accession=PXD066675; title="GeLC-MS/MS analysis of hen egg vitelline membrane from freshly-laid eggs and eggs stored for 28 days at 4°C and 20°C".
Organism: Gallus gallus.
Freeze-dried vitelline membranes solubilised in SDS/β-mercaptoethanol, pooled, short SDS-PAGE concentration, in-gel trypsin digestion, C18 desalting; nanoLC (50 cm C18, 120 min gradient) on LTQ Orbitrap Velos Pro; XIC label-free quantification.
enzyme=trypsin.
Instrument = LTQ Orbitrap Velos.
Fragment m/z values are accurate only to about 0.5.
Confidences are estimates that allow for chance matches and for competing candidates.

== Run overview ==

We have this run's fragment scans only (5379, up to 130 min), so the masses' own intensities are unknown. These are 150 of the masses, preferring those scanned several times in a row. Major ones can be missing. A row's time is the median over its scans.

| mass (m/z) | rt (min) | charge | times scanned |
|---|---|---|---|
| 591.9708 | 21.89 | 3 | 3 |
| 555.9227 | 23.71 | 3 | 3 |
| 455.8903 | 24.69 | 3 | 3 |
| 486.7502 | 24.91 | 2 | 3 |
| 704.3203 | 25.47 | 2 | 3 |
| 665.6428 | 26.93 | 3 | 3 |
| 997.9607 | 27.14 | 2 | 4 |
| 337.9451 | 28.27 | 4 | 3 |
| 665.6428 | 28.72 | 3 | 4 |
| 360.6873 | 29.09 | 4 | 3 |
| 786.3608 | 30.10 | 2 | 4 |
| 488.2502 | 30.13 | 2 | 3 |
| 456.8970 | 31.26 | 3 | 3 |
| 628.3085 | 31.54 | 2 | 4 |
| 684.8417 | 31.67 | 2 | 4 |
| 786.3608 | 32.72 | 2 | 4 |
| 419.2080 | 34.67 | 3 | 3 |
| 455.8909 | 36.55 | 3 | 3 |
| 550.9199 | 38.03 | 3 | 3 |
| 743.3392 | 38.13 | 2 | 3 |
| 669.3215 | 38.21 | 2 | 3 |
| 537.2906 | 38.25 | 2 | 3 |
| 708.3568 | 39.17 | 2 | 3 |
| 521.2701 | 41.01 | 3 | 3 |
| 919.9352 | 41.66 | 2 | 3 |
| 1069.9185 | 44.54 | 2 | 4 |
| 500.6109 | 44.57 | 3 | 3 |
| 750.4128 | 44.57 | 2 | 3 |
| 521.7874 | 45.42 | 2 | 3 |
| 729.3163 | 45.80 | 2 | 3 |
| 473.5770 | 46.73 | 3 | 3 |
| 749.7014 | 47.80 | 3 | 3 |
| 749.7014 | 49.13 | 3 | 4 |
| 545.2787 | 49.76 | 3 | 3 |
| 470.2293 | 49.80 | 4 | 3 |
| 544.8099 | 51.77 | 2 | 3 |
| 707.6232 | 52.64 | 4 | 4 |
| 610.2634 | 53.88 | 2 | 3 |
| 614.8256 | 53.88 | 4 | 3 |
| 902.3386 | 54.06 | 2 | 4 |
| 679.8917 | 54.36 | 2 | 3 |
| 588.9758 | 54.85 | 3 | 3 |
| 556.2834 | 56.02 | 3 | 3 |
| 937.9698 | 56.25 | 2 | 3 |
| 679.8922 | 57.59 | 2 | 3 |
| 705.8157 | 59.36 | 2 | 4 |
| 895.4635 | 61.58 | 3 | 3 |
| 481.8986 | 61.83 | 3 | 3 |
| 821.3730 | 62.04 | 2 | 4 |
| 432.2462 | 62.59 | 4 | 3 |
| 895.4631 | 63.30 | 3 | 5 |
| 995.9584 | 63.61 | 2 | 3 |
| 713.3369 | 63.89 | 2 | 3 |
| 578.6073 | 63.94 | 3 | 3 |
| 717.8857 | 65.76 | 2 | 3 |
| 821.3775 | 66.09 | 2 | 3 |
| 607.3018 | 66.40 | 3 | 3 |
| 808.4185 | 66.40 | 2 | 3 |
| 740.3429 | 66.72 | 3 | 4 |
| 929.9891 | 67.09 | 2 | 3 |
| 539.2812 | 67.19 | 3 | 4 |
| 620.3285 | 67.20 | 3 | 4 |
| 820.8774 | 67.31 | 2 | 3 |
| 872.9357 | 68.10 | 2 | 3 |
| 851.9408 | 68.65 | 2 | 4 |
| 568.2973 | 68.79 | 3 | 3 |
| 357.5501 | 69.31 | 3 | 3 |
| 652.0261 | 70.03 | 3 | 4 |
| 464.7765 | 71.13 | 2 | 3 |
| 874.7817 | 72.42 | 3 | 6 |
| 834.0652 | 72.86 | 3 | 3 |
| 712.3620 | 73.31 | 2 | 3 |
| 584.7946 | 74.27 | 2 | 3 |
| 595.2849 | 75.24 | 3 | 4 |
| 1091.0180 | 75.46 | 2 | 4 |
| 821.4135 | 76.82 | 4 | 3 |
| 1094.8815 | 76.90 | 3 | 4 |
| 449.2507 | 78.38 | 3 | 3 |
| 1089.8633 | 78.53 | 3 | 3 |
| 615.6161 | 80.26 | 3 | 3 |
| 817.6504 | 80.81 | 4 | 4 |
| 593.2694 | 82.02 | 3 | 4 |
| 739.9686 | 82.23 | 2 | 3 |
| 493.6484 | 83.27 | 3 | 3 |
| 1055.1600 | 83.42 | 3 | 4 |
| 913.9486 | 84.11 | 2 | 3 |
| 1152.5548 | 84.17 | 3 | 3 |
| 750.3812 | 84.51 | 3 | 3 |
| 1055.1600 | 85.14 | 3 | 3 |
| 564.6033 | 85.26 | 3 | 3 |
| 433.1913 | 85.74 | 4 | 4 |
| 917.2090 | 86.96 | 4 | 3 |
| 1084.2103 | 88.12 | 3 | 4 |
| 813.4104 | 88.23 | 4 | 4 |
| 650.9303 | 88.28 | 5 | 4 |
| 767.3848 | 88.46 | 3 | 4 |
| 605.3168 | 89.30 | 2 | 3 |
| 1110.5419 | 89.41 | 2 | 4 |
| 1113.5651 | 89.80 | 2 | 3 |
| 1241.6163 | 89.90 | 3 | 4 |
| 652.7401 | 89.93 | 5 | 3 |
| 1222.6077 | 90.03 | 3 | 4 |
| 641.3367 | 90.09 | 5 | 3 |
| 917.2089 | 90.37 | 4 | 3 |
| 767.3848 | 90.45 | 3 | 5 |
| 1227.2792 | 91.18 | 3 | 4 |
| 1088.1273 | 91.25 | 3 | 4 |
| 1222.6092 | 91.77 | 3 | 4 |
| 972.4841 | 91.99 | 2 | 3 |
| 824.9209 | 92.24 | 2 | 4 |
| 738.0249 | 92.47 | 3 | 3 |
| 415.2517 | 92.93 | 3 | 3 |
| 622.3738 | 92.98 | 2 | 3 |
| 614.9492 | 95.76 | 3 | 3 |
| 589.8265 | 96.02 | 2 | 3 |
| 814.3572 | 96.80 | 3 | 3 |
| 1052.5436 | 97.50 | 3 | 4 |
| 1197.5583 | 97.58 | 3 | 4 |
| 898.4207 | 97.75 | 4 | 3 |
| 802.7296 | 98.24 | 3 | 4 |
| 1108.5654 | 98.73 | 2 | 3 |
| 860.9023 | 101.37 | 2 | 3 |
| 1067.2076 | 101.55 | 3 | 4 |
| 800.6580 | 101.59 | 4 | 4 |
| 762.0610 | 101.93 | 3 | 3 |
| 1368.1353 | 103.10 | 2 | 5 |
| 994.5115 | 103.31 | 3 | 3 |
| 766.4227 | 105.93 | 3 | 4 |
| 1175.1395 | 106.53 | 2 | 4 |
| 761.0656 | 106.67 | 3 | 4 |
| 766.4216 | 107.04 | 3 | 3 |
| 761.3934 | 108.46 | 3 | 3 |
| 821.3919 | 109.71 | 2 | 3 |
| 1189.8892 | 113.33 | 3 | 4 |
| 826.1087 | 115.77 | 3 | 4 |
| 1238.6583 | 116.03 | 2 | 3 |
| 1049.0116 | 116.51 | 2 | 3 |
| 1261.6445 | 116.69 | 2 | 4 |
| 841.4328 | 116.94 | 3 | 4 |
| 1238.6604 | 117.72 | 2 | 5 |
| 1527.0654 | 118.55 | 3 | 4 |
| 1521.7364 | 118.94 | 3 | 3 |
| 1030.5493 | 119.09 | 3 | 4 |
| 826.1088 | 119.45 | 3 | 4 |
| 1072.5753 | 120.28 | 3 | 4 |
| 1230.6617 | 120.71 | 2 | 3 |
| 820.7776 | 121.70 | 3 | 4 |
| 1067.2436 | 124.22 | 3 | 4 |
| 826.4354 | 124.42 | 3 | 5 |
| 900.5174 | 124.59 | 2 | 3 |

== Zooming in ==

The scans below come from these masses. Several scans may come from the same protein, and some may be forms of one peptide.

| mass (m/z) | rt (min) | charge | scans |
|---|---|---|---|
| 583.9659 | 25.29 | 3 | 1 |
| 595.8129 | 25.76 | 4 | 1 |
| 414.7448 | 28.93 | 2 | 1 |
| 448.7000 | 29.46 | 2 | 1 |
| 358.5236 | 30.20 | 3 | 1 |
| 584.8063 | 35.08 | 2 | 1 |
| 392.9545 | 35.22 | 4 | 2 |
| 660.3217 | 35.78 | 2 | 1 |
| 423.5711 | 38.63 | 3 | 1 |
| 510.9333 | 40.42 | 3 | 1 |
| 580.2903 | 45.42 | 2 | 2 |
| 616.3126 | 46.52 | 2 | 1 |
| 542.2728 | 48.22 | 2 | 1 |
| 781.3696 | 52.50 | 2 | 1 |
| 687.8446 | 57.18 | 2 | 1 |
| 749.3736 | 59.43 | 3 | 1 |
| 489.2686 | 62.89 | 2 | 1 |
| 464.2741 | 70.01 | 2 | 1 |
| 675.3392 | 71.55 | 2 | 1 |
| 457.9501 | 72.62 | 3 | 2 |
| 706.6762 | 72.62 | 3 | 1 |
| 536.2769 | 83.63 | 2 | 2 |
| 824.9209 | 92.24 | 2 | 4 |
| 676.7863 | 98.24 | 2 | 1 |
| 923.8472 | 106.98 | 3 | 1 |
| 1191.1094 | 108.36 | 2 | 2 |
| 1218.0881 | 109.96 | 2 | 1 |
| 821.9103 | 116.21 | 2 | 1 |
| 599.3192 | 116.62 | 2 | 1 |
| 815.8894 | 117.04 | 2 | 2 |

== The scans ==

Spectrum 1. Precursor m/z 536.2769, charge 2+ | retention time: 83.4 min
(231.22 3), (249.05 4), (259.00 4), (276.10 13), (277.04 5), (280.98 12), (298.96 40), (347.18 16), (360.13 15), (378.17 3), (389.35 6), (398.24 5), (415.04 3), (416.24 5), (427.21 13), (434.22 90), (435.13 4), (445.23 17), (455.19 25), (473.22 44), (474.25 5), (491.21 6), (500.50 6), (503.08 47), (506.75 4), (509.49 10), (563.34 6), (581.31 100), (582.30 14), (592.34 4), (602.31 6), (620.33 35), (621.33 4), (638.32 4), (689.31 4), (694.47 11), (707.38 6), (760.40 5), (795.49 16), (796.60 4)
Best match: EFTLFSATR [0.99]
Source protein: Olfactomedin-like protein 3 (OLFML3, Q25C36)
Assignments: 249.05 a_2, 276.10 y_2, 347.18 y_3, 360.13 b_3-H2O, 378.17 b_3, 398.24 y_7 2+, 416.24 y_4-H2O, 434.22 y_4, 435.13 y_4 isotope, 473.22 b_4-H2O, 474.25 b_4-H2O isotope, 491.21 b_4, 563.34 y_5-H2O, 581.31 y_5, 582.30 y_5 isotope, 620.33 b_5-H2O, 621.33 b_5-H2O isotope, 638.32 b_5, 694.47 y_6, 707.38 b_6-H2O, 795.49 y_7, 796.60 y_7 isotope

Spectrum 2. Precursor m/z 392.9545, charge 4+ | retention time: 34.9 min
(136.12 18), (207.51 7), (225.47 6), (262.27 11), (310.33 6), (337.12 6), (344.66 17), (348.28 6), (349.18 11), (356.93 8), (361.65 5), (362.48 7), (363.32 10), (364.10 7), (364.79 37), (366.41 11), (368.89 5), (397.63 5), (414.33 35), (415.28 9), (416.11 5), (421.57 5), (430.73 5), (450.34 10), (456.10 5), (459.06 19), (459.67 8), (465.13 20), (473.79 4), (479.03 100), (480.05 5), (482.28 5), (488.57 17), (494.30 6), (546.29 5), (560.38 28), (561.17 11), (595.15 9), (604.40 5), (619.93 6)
Best match: ASHFIRPFYSTSR [0.95]
Source protein: Alpha-2-macroglobulin like 1 (A2ML1, A0A8V0ZQ48)
Assignments: 136.12 imm(Y), 262.27 y_2, 356.93 b_6 2+, 363.32 y_3, 450.34 y_4, 479.03 b_8 2+, 560.38 b_9 2+

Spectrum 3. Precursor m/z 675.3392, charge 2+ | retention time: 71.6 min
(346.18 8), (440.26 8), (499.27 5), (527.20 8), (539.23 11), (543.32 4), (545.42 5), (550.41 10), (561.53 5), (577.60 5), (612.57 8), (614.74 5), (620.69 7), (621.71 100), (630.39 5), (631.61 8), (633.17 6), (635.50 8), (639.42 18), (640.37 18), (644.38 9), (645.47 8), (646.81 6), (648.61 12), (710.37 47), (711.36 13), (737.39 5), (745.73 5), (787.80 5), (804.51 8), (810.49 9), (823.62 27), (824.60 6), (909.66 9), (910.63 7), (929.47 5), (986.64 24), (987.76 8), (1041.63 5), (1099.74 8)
Best match: YSIYIANYASGK [0.90]
Source protein: Cartilage acidic protein 1 (CRTAC1, A0A8V0ZUR4)
Assignments: 346.18 b_3-H2O, 499.27 a_4, 527.20 b_4, 550.41 y_10 2+, 612.57 a_5, 639.42 y_6, 640.37 b_5, 710.37 y_7, 823.62 y_8, 824.60 y_8 isotope, 986.64 y_9, 987.76 y_9 isotope, 1041.63 b_9-H2O, 1099.74 y_10

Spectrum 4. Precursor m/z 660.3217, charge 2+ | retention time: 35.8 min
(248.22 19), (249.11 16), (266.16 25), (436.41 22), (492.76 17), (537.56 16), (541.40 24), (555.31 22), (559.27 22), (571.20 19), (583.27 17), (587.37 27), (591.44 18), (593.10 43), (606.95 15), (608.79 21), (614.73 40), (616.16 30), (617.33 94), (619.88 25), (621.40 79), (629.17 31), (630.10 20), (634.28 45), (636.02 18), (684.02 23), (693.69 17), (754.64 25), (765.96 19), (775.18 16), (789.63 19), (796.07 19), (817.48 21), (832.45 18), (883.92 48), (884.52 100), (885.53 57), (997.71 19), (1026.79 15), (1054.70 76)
Best match: HQGLPESYNFK [0.99]
Source protein: Phospholipase B-like (PLBD1, A0A8V0Y3T8)
Assignments: 248.22 b_2-H2O, 266.16 b_2, 436.41 b_4, 571.20 y_4, 884.52 y_7, 885.53 y_7 isotope, 997.71 y_8, 1026.79 b_9, 1054.70 y_9

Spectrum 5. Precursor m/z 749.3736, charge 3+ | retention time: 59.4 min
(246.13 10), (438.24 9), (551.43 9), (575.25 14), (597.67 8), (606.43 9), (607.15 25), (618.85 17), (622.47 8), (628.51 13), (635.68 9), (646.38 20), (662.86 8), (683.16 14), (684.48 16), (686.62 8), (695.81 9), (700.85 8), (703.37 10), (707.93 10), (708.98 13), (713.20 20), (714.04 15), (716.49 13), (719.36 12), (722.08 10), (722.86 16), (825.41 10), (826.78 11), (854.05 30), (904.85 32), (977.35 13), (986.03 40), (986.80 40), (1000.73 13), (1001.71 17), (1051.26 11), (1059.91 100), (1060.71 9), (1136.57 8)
Best match: KFYTGGVEEVNFKTAAEEAR [0.99]
Source protein: Ovalbumin-related protein Y (SERPINB14B, P01014)
Assignments: 246.13 y_2, 438.24 y_8 2+, 575.25 y_5, 646.38 y_6, 683.16 y_12 2+, 686.62 b_12 2+, 825.41 y_15 2+, 854.05 y_16 2+, 904.85 y_17 2+, 986.03 y_18 2+, 1059.91 y_19 2+, 1136.57 y_10

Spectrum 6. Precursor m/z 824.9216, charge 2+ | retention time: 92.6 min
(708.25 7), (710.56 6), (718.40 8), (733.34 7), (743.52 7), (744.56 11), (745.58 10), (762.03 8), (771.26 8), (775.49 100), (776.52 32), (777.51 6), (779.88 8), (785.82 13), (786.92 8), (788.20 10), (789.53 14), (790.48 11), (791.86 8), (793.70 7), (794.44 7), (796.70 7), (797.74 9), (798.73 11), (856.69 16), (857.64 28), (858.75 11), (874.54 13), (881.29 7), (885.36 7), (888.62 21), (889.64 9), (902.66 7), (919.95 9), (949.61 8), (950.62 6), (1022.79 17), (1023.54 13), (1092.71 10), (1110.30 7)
Best match: IIDNTGFLPGPYEGR [0.60]
Source protein: Polymeric immunoglobulin receptor (PIGR, A0A8V1ACV0), if the peptide is right
Assignments: 743.52 b_7-H2O, 744.56 b_7-NH3, 775.49 y_7, 776.52 y_7 isotope, 857.64 b_8-NH3, 858.75 b_8-NH3 isotope, 874.54 b_8, 888.62 y_8, 889.64 y_8 isotope, 1092.71 y_10

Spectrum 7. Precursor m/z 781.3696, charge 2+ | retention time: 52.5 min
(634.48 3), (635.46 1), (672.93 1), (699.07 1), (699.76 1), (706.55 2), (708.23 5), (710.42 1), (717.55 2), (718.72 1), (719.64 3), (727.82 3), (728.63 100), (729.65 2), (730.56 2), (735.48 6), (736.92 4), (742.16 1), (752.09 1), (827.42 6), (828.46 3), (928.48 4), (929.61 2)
Best match: HIQAALTPTSC(+57.02)YAE [0.90]
Source protein: Joining chain of multimeric IgA and IgM (JCHAIN, E1BY93)
Assignments: 634.48 b_6, 635.46 b_6 isotope, 717.55 b_7-H2O, 718.72 b_7-H2O isotope, 735.48 b_7, 827.42 y_7, 828.46 y_7 isotope, 928.48 y_8, 929.61 y_8 isotope

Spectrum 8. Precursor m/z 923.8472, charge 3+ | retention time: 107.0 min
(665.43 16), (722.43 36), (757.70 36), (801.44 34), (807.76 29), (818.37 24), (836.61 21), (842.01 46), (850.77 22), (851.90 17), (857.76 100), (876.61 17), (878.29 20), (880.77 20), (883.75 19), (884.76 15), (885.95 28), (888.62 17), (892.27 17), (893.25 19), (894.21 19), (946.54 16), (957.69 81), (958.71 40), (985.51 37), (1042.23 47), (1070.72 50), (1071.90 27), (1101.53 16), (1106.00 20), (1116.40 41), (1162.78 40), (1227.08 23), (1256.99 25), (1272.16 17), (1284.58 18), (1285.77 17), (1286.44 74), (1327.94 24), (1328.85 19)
Best match: AKPQDNVVVSPHGIASVLGVLQLGADGK [0.90]
Source protein: Serpin family E member 2 (SERPINE2, A0A8V1ACC3)
Assignments: 665.43 b_13 2+, 757.70 b_15 2+, 818.37 y_17 2+, 850.77 b_17 2+, 857.76 y_26 3+ or y_18-H2O 2+, 957.69 y_10, 958.71 y_10 isotope, 985.51 b_20 2+, 1070.72 y_11, 1071.90 y_11 isotope, 1106.00 b_22 2+, 1256.99 y_13, 1327.94 y_14, 1328.85 y_14 isotope

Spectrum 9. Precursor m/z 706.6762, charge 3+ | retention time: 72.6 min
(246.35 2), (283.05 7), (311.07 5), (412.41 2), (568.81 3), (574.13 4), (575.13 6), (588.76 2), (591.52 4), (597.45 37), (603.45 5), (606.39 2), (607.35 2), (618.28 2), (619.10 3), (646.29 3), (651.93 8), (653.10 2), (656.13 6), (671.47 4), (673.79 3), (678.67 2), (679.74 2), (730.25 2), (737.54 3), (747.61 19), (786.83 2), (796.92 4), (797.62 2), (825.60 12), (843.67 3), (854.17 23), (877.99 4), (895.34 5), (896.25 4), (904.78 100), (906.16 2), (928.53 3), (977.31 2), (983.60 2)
Compared with scan 5, the neutral mass is about 128.09 Da lighter. Recurring here: scan 5's y_5, y_6, y_15 2+, y_16 2+ and y_17 2+.
Best match: FYTGGVEEVNFKTAAEEAR [0.99]
Source protein: Ovalbumin-related protein Y (SERPINB14B, P01014)
Assignments: 283.05 a_2, 311.07 b_2, 568.81 y_10 2+, 575.13 y_5, 597.45 y_17-H2O 3+ or a_6, 607.35 b_6-H2O, 618.28 y_11 2+, 646.29 y_6, 747.61 y_13 2+, 796.92 y_14 2+, 825.60 y_15 2+, 854.17 y_16 2+, 904.78 y_17 2+

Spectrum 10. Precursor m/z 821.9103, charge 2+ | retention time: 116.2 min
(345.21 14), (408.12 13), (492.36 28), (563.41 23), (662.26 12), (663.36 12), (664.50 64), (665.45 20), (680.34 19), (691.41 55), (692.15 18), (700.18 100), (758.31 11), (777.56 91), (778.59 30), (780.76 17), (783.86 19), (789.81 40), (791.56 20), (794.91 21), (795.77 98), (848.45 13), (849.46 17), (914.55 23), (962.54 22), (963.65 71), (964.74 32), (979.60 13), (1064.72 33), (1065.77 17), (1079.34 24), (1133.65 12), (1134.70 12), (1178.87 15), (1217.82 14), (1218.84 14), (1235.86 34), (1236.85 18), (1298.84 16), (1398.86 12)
Best match: DEYGNTWLTAFVVK [0.99]
Source protein: Alpha-2-macroglobulin like 1 (A2ML1, A0A8V0ZQ48)
Assignments: 345.21 y_3, 408.12 b_3, 492.36 y_4, 563.41 y_5, 662.26 b_6-H2O, 664.50 y_6, 665.45 y_6 isotope, 680.34 b_6, 700.18 y_12 2+, 777.56 y_7, 778.59 y_7 isotope, 848.45 b_7-H2O, 849.46 b_7-NH3, 962.54 b_8-NH3, 963.65 y_8, 964.74 y_8 isotope, 979.60 b_8, 1064.72 y_9, 1065.77 y_9 isotope, 1133.65 b_10-H2O, 1178.87 y_10, 1217.82 y_11-H2O, 1235.86 y_11, 1236.85 y_11 isotope, 1398.86 y_12

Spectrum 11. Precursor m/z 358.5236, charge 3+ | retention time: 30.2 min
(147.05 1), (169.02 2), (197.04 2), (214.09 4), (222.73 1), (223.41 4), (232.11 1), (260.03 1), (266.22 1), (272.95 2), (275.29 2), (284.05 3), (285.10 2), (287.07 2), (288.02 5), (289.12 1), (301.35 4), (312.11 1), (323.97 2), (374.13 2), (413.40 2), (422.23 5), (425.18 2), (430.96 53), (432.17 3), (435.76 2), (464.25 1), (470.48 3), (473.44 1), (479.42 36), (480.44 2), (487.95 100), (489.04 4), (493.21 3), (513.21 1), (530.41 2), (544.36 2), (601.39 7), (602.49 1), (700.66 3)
Best match: VNC(+57.02)VGLFHK [0.99]
Source protein: Chicken beta-microseminoprotein-like 3 (A0A8M0FGD4)
Assignments: 197.04 b_2-NH3, 214.09 b_2, 272.95 y_4 2+, 284.05 y_2, 301.35 y_5 2+, 430.96 y_7 2+, 487.95 y_8 2+, 530.41 b_5, 544.36 y_4, 601.39 y_5, 602.49 y_5 isotope

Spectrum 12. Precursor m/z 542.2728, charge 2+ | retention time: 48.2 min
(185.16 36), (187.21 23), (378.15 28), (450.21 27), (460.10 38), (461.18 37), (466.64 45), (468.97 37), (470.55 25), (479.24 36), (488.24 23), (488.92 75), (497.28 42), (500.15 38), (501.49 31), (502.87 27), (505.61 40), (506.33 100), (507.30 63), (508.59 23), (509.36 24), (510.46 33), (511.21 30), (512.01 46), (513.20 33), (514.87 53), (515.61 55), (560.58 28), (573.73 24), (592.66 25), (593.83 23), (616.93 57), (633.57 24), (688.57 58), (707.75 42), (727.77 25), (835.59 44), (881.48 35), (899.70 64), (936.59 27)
Best match: IAFKVEM(+15.99)TE [0.75]
Source protein: Sodium/potassium-transporting ATPase subunit beta-3 (ATP1B3, P33879), if the peptide is right
Assignments: 185.16 b_2, 378.15 y_3-H2O, 450.21 y_7 2+, 688.57 b_6, 835.59 b_7, 899.70 y_7, 936.59 b_8

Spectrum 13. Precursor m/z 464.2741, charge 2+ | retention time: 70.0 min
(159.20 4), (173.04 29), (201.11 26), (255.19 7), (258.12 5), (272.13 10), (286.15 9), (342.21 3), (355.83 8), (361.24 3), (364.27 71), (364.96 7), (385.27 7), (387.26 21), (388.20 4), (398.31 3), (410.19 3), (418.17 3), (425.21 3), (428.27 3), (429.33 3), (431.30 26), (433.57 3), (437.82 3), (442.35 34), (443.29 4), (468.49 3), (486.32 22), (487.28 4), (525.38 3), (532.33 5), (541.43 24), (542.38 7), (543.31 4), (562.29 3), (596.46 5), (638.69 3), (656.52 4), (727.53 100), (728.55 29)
Best match: TVWVGLPR [0.99]
Source protein: Alpha-2-macroglobulin like 1 (A2ML1, A0A8V0ZQ48)
Assignments: 159.20 imm(W), 173.04 a_2, 201.11 b_2, 255.19 y_2-NH3, 272.13 y_2, 364.27 y_6 2+, 385.27 y_3, 387.26 b_3, 388.20 b_3 isotope, 425.21 y_4-NH3, 442.35 y_4, 443.29 y_4 isotope, 486.32 b_4, 487.28 b_4 isotope, 525.38 b_5-H2O, 541.43 y_5, 542.38 y_5 isotope, 543.31 b_5, 656.52 b_6, 727.53 y_6, 728.55 y_6 isotope

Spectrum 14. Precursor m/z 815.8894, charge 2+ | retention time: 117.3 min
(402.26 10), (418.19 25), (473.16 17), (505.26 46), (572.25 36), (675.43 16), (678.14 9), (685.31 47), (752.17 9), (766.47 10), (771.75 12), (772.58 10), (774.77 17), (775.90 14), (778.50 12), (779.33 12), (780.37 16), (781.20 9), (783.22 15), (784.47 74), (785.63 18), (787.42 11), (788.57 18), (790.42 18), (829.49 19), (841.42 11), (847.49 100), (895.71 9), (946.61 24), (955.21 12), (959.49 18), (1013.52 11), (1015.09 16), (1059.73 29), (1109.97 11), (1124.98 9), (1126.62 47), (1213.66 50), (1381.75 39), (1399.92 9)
Best match: unknown

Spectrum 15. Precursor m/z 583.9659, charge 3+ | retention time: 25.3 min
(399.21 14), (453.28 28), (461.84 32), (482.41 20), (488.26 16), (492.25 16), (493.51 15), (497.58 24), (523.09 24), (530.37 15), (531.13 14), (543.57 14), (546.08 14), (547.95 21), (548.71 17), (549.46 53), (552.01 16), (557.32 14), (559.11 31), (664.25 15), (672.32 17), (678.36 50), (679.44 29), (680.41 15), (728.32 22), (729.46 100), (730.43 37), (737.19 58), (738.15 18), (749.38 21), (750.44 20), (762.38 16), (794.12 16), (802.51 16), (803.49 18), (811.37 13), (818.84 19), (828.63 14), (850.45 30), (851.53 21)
Best match: NYDRVNC(+57.02)VGLFHKK [0.99]
Source protein: Chicken beta-microseminoprotein-like 3 (A0A8M0FGD4)
Assignments: 461.84 b_7 2+, 549.46 b_4, 552.01 y_9 2+, 559.11 y_4, 672.32 y_5, 729.46 y_6, 730.43 y_6 isotope, 737.19 y_12 2+, 762.38 b_6, 802.51 b_13 2+, 818.84 y_13 2+, 828.63 y_7

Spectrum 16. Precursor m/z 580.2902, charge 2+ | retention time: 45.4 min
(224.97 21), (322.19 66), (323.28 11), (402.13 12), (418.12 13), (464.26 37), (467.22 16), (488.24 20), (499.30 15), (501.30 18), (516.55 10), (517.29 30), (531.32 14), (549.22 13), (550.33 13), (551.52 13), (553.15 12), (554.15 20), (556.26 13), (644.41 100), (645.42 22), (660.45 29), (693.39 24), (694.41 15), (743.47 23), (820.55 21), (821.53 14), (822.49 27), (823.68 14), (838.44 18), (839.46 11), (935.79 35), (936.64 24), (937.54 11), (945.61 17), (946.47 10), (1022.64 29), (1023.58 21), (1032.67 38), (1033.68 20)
Best match: HSLELEEFR [0.99]
Source protein: Ovalbumin-related protein Y (SERPINB14B, P01014)
Assignments: 224.97 b_2, 322.19 y_2, 467.22 b_4, 693.39 y_5, 820.55 b_7-H2O, 821.53 b_7-H2O isotope, 822.49 y_6, 823.68 y_6 isotope, 838.44 b_7, 839.46 b_7 isotope, 935.79 y_7, 936.64 y_7 isotope, 1022.64 y_8, 1023.58 y_8 isotope

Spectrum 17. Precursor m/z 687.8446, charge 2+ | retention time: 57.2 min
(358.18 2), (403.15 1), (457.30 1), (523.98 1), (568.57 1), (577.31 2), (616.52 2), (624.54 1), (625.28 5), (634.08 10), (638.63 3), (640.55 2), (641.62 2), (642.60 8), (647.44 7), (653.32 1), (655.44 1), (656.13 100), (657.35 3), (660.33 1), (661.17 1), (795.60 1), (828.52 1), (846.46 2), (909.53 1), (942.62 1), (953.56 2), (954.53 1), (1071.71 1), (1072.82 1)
Best match: M(+15.99)REFTLFSATR [0.90]
Source protein: Olfactomedin-like protein 3 (OLFML3, Q25C36)
Assignments: no assignments

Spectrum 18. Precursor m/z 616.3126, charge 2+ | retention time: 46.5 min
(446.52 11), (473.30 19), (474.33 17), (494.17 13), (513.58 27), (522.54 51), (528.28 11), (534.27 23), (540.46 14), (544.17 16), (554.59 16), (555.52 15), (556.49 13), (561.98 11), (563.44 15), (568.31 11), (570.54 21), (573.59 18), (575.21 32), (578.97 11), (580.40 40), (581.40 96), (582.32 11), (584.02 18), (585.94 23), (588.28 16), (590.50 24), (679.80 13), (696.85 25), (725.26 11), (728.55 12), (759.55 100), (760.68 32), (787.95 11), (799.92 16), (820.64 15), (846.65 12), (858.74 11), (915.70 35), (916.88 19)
Best match: STQGVGNNWLR [0.99]
Source protein: Cartilage acidic protein 1 (CRTAC1, A0A8V0ZUR4)
Assignments: 473.30 b_5, 522.54 y_9 2+, 588.28 y_4, 759.55 y_6, 760.68 y_6 isotope, 915.70 y_8, 916.88 y_8 isotope

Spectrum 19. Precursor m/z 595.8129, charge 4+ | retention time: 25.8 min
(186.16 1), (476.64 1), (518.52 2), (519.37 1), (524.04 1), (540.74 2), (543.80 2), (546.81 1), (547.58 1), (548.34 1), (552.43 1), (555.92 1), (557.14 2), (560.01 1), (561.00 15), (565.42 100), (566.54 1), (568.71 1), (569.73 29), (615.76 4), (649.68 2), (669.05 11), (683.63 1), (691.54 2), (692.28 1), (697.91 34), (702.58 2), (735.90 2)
Best match: unidentified

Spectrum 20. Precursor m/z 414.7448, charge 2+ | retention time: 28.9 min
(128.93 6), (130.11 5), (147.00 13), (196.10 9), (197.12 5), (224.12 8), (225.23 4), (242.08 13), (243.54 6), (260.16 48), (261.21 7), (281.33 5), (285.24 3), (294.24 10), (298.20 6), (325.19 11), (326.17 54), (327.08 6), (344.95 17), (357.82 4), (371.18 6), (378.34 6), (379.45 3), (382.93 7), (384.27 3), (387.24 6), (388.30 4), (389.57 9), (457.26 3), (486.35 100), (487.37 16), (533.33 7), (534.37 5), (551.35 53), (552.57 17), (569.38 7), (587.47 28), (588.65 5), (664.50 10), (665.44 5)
Best match: QLTPEIK [0.99]
Source protein: Alpha-2-macroglobulin like 1 (A2ML1, A0A8V0ZQ48)
Assignments: 147.00 y_1, 224.12 b_2-H2O, 242.08 b_2, 260.16 y_2, 294.24 y_5 2+, 325.19 b_3-H2O, 326.17 b_3-NH3, 389.57 y_3, 486.35 y_4, 487.37 y_4 isotope, 551.35 b_5-H2O, 587.47 y_5, 588.65 y_5 isotope, 664.50 b_6-H2O

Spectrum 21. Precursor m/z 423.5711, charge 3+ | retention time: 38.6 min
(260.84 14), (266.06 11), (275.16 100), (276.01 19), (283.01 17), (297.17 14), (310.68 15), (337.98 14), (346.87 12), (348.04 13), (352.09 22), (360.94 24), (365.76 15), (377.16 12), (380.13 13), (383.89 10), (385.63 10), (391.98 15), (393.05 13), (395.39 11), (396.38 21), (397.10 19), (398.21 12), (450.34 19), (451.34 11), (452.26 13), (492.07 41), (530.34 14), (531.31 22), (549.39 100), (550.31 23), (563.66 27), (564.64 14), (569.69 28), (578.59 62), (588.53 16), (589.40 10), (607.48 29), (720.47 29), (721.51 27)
Best match: IPHTVTAPTFGK [0.99]
Source protein: Apolipoprotein B (APOB, A0A8V0XV56)
Assignments: 275.16 b_5 2+ or y_5 2+, 310.68 y_6 2+, 360.94 b_7 2+, 452.26 y_4, 549.39 y_5, 550.31 y_5 isotope, 578.59 y_11 2+, 720.47 b_7

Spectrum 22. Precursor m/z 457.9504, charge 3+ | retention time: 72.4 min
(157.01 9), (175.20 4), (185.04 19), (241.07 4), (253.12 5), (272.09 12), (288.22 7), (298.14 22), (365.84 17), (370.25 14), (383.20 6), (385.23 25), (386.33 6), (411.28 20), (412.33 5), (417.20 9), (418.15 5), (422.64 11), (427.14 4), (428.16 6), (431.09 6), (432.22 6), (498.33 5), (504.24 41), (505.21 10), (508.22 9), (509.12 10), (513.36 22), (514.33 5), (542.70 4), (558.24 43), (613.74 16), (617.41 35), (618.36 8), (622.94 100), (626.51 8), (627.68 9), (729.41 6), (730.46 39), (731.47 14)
Best match: KEVFELLKIPR [0.99]
Source protein: Uromodulin (UMOD, A0A8V0ZX78)
Assignments: 157.01 y_1-H2O, 175.20 y_1, 241.07 b_2-NH3, 272.09 y_2, 370.25 y_6 2+, 385.23 y_3, 386.33 y_3 isotope, 504.24 b_4, 505.21 b_4 isotope, 508.22 y_8 2+, 513.36 y_4, 514.33 y_4 isotope, 558.24 y_9 2+, 626.51 y_5, 729.41 b_6-NH3

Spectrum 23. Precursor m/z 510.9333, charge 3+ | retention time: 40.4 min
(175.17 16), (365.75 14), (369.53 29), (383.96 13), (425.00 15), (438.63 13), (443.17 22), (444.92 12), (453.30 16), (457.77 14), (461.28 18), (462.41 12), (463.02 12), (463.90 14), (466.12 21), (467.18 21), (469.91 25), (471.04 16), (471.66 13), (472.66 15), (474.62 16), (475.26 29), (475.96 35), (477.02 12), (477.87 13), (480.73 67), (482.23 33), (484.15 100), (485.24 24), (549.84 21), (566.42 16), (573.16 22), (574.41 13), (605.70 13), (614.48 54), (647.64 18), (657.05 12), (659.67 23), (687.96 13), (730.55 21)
Best match: M(+15.99)REFTLFSATRR [0.98]
Source protein: Olfactomedin-like protein 3 (OLFML3, Q25C36)
Assignments: 175.17 y_1, 369.53 y_6 2+, 475.96 y_8 2+, 549.84 y_9 2+, 614.48 y_10 2+

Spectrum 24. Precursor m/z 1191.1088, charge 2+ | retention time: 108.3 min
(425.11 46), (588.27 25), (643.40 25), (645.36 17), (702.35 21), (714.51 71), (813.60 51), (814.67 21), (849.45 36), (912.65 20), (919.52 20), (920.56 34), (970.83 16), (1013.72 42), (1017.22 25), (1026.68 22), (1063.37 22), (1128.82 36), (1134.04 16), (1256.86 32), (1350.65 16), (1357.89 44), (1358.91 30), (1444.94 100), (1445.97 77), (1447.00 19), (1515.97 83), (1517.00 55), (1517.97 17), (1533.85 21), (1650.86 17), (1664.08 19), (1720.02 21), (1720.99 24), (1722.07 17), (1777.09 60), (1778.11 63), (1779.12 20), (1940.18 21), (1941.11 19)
Best match: QQNAYGGFASTQDTVVALQALAK [0.99]
Source protein: Alpha-2-macroglobulin like 1 (A2ML1, A0A8V0ZQ48)
Assignments: 588.27 b_5-NH3, 643.40 y_6, 645.36 b_6-NH3, 702.35 b_7-NH3, 714.51 y_7, 813.60 y_8, 814.67 y_8 isotope, 849.45 b_8-NH3, 912.65 y_9, 919.52 b_9-H2O, 920.56 b_9-NH3, 970.83 y_19 2+, 1013.72 y_10, 1063.37 y_21 2+, 1128.82 y_11, 1256.86 y_12, 1350.65 b_13-H2O, 1357.89 y_13, 1358.91 y_13 isotope, 1444.94 y_14, 1445.97 y_14 isotope, 1515.97 y_15, 1517.00 y_15 isotope, 1650.86 b_16-NH3, 1720.02 y_17, 1720.99 y_17 isotope, 1777.09 y_18, 1778.11 y_18 isotope, 1940.18 y_19, 1941.11 y_19 isotope

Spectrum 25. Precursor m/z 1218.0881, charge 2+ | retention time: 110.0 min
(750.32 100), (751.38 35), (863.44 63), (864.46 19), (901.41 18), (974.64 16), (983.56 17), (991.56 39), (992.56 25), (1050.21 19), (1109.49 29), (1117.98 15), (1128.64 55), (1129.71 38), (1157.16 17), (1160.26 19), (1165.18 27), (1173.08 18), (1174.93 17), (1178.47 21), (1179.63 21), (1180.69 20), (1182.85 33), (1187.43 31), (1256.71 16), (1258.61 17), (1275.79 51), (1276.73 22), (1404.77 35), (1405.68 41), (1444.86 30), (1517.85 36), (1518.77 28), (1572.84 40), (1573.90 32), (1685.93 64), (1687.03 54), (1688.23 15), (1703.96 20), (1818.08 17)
Best match: SIQAAFNWLEFHQLPNGC(+57.02)FR [0.99]
Source protein: Alpha-2-macroglobulin like 1 (A2ML1, A0A8V0ZQ48)
Assignments: 750.32 y_6, 751.38 y_6 isotope, 863.44 y_7, 864.46 y_7 isotope, 901.41 b_8-NH3, 991.56 y_8, 992.56 y_8 isotope, 1117.98 y_18 2+, 1128.64 y_9, 1129.71 y_9 isotope, 1174.93 y_19 2+, 1258.61 y_10-NH3, 1275.79 y_10, 1276.73 y_10 isotope, 1404.77 y_11, 1444.86 b_12, 1517.85 y_12, 1518.77 y_12 isotope, 1572.84 b_13, 1573.90 b_13 isotope, 1685.93 b_14, 1687.03 b_14 isotope, 1703.96 y_13, 1818.08 y_14

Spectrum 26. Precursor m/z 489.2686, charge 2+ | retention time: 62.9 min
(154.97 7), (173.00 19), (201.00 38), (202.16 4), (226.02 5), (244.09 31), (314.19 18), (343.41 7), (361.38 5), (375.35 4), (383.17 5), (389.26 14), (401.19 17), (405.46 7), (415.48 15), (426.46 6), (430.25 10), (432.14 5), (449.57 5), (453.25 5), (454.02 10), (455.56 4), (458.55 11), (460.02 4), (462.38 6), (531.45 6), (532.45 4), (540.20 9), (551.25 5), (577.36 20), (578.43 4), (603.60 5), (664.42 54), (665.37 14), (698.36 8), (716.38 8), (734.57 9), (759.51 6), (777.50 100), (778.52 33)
Best match: AELSFSVPK [0.99]
Source protein: Alpha-2-macroglobulin like 1 (A2ML1, A0A8V0ZQ48)
Assignments: 173.00 a_2, 201.00 b_2, 244.09 y_2, 314.19 b_3, 383.17 b_4-H2O, 389.26 y_7 2+, 401.19 b_4, 430.25 y_4, 454.02 y_8 2+, 577.36 y_5, 578.43 y_5 isotope, 664.42 y_6, 665.37 y_6 isotope, 716.38 b_7-H2O, 759.51 y_7-H2O, 777.50 y_7, 778.52 y_7 isotope

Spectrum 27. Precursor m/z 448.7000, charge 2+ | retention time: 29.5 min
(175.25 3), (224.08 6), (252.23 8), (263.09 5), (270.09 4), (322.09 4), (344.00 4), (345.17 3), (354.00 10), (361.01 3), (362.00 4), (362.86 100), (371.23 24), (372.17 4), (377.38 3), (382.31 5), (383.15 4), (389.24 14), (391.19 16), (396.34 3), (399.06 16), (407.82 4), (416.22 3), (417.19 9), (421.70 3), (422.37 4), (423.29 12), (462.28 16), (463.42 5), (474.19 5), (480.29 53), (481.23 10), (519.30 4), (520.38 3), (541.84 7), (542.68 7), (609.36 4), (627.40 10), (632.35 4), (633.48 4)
Best match: DGPFGTM(+15.99)R [0.99]
Source protein: Metalloproteinase inhibitor 3 (TIMP3, P26652)
Assignments: 175.25 y_1, 252.23 b_3-H2O, 270.09 b_3, 322.09 y_2, 362.86 y_6 2+, 389.24 a_4, 391.19 y_7 2+, 399.06 b_4-H2O, 417.19 b_4, 423.29 y_3, 462.28 y_4-H2O, 463.42 y_4-H2O isotope, 474.19 b_5, 480.29 y_4, 481.23 y_4 isotope, 609.36 y_5-H2O, 627.40 y_5

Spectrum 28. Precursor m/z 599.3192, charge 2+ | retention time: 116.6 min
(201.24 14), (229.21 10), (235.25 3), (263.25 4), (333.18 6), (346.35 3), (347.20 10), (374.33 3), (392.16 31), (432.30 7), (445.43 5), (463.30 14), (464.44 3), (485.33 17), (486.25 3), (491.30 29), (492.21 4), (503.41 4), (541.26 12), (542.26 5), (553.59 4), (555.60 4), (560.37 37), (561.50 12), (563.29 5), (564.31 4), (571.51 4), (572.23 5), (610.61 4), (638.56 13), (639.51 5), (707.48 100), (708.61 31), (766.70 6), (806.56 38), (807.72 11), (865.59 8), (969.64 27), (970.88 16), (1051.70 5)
Best match: N(+0.98)LYVFGAVWK [0.98]
Source protein: Chicken beta-microseminoprotein-like 3 (A0A8M0FGD4)
Assignments: 201.24 a_2, 229.21 b_2, 333.18 y_2, 374.33 b_3-H2O, 392.16 b_3, 432.30 y_3, 463.30 a_4, 485.33 y_4-H2O or y_8 2+, 491.30 b_4, 492.21 b_4 isotope, 503.41 y_4, 560.37 y_5, 561.50 y_5 isotope, 638.56 b_5, 639.51 b_5 isotope, 707.48 y_6, 708.61 y_6 isotope, 806.56 y_7, 807.72 y_7 isotope, 865.59 b_8, 969.64 y_8, 1051.70 b_9

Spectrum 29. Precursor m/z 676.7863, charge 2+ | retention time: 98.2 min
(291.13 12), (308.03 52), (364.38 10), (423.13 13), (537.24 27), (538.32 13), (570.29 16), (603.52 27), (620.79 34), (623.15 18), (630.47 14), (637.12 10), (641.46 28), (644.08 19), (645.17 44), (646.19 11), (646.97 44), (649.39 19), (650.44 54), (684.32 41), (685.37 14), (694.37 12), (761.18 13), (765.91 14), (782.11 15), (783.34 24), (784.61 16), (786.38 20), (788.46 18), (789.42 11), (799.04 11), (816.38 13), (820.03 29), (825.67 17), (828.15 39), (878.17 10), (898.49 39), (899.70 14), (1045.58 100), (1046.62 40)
Best match: FC(+57.02)FDVFNEM(+15.99)K [0.99]
Source protein: Ovalbumin-related protein Y (SERPINB14B, P01014)
Assignments: 308.03 b_2, 423.13 y_3, 537.24 y_4, 538.32 y_4 isotope, 570.29 b_4, 603.52 y_9 2+, 684.32 y_5, 685.37 y_5 isotope, 783.34 y_6, 816.38 b_6, 898.49 y_7, 1045.58 y_8, 1046.62 y_8 isotope

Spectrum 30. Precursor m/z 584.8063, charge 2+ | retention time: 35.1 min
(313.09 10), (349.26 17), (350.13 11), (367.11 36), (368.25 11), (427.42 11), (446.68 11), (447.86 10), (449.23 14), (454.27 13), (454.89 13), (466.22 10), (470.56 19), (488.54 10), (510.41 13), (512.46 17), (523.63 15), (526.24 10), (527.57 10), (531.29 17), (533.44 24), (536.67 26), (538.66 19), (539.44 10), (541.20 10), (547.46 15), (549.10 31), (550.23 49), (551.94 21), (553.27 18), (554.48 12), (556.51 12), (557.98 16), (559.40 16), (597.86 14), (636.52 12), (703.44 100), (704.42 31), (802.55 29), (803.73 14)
Best match: DNHVGLSLSAR [0.99]
Source protein: Orosomucoid 1 (ovoglycoprotein) (ORM1, A0A8V1AH71)
Assignments: 349.26 b_3-H2O, 367.11 b_3, 368.25 b_3 isotope, 449.23 b_4-NH3, 466.22 b_4, 470.56 y_9 2+, 527.57 y_10 2+, 533.44 y_5, 636.52 b_6, 703.44 y_7, 704.42 y_7 isotope, 802.55 y_8, 803.73 y_8 isotope

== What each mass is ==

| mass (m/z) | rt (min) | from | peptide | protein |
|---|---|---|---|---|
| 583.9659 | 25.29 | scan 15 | NYDRVNC(+57.02)VGLFHKK | Chicken beta-microseminoprotein-like 3 (A0A8M0FGD4) |
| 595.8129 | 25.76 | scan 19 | unassigned | - |
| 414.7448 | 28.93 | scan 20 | QLTPEIK | A2ML1 |
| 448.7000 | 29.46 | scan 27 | DGPFGTM(+15.99)R | TIMP3 |
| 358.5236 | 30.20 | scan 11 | VNC(+57.02)VGLFHK | Chicken beta-microseminoprotein-like 3 (A0A8M0FGD4) |
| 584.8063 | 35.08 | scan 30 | DNHVGLSLSAR | ORM1 |
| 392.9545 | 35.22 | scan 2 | ASHFIRPFYSTSR | A2ML1 |
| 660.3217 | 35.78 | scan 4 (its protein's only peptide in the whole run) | HQGLPESYNFK | PLBD1 (rests on one peptide) |
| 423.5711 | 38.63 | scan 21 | IPHTVTAPTFGK | APOB |
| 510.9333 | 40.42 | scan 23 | M(+15.99)REFTLFSATRR | OLFML3 |
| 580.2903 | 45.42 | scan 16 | HSLELEEFR | SERPINB14B |
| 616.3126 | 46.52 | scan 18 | STQGVGNNWLR | CRTAC1 |
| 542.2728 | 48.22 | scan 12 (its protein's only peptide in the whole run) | IAFKVEM(+15.99)TE (uncertain) | ATP1B3, if the peptide is right (rests on one peptide) |
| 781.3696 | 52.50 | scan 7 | HIQAALTPTSC(+57.02)YAE | JCHAIN |
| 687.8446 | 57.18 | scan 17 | M(+15.99)REFTLFSATR | OLFML3 |
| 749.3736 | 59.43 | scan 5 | KFYTGGVEEVNFKTAAEEAR | SERPINB14B |
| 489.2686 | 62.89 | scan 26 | AELSFSVPK | A2ML1 |
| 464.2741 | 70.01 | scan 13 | TVWVGLPR | A2ML1 |
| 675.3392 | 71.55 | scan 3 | YSIYIANYASGK | CRTAC1 |
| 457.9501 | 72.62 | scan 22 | KEVFELLKIPR | UMOD |
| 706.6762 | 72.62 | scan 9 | FYTGGVEEVNFKTAAEEAR | SERPINB14B |
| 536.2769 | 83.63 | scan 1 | EFTLFSATR | OLFML3 |
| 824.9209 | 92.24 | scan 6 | IIDNTGFLPGPYEGR (uncertain) | PIGR, if the peptide is right |
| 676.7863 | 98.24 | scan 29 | FC(+57.02)FDVFNEM(+15.99)K | SERPINB14B |
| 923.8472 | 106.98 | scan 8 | AKPQDNVVVSPHGIASVLGVLQLGADGK | SERPINE2 |
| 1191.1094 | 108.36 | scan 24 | QQNAYGGFASTQDTVVALQALAK | A2ML1 |
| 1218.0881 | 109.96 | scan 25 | SIQAAFNWLEFHQLPNGC(+57.02)FR | A2ML1 |
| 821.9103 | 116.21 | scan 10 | DEYGNTWLTAFVVK | A2ML1 |
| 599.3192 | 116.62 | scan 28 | N(+0.98)LYVFGAVWK | Chicken beta-microseminoprotein-like 3 (A0A8M0FGD4) |
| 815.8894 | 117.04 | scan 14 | unassigned | - |

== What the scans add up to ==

- Scans 1, 17 and 23: 3 peptides of Olfactomedin-like protein 3 (OLFML3, Q25C36). These scans cover residues 184-195 of its 392 residues.
- Scans 2, 10, 13, 20, 24, 25 and 26: 7 peptides of Alpha-2-macroglobulin like 1 (A2ML1, A0A8V0ZQ48). These scans cover residues 15-27, 84-91, 141-149, 568-574, 605-618, 633-652 and 803-825 of its 1028 residues.
- Scans 3 and 18: 2 peptides of Cartilage acidic protein 1 (CRTAC1, A0A8V0ZUR4). These scans cover residues 198-209 and 444-454 of its 777 residues.
- Scans 5, 9, 16 and 29: 4 peptides of Ovalbumin-related protein Y (SERPINB14B, P01014). These scans cover residues 11-20, 124-143 and 354-362 of its 388 residues.
- Scans 11, 15 and 28: 3 peptides of Chicken beta-microseminoprotein-like 3 (A0A8M0FGD4). These scans cover residues 17-26 and 51-64 of its 87 residues.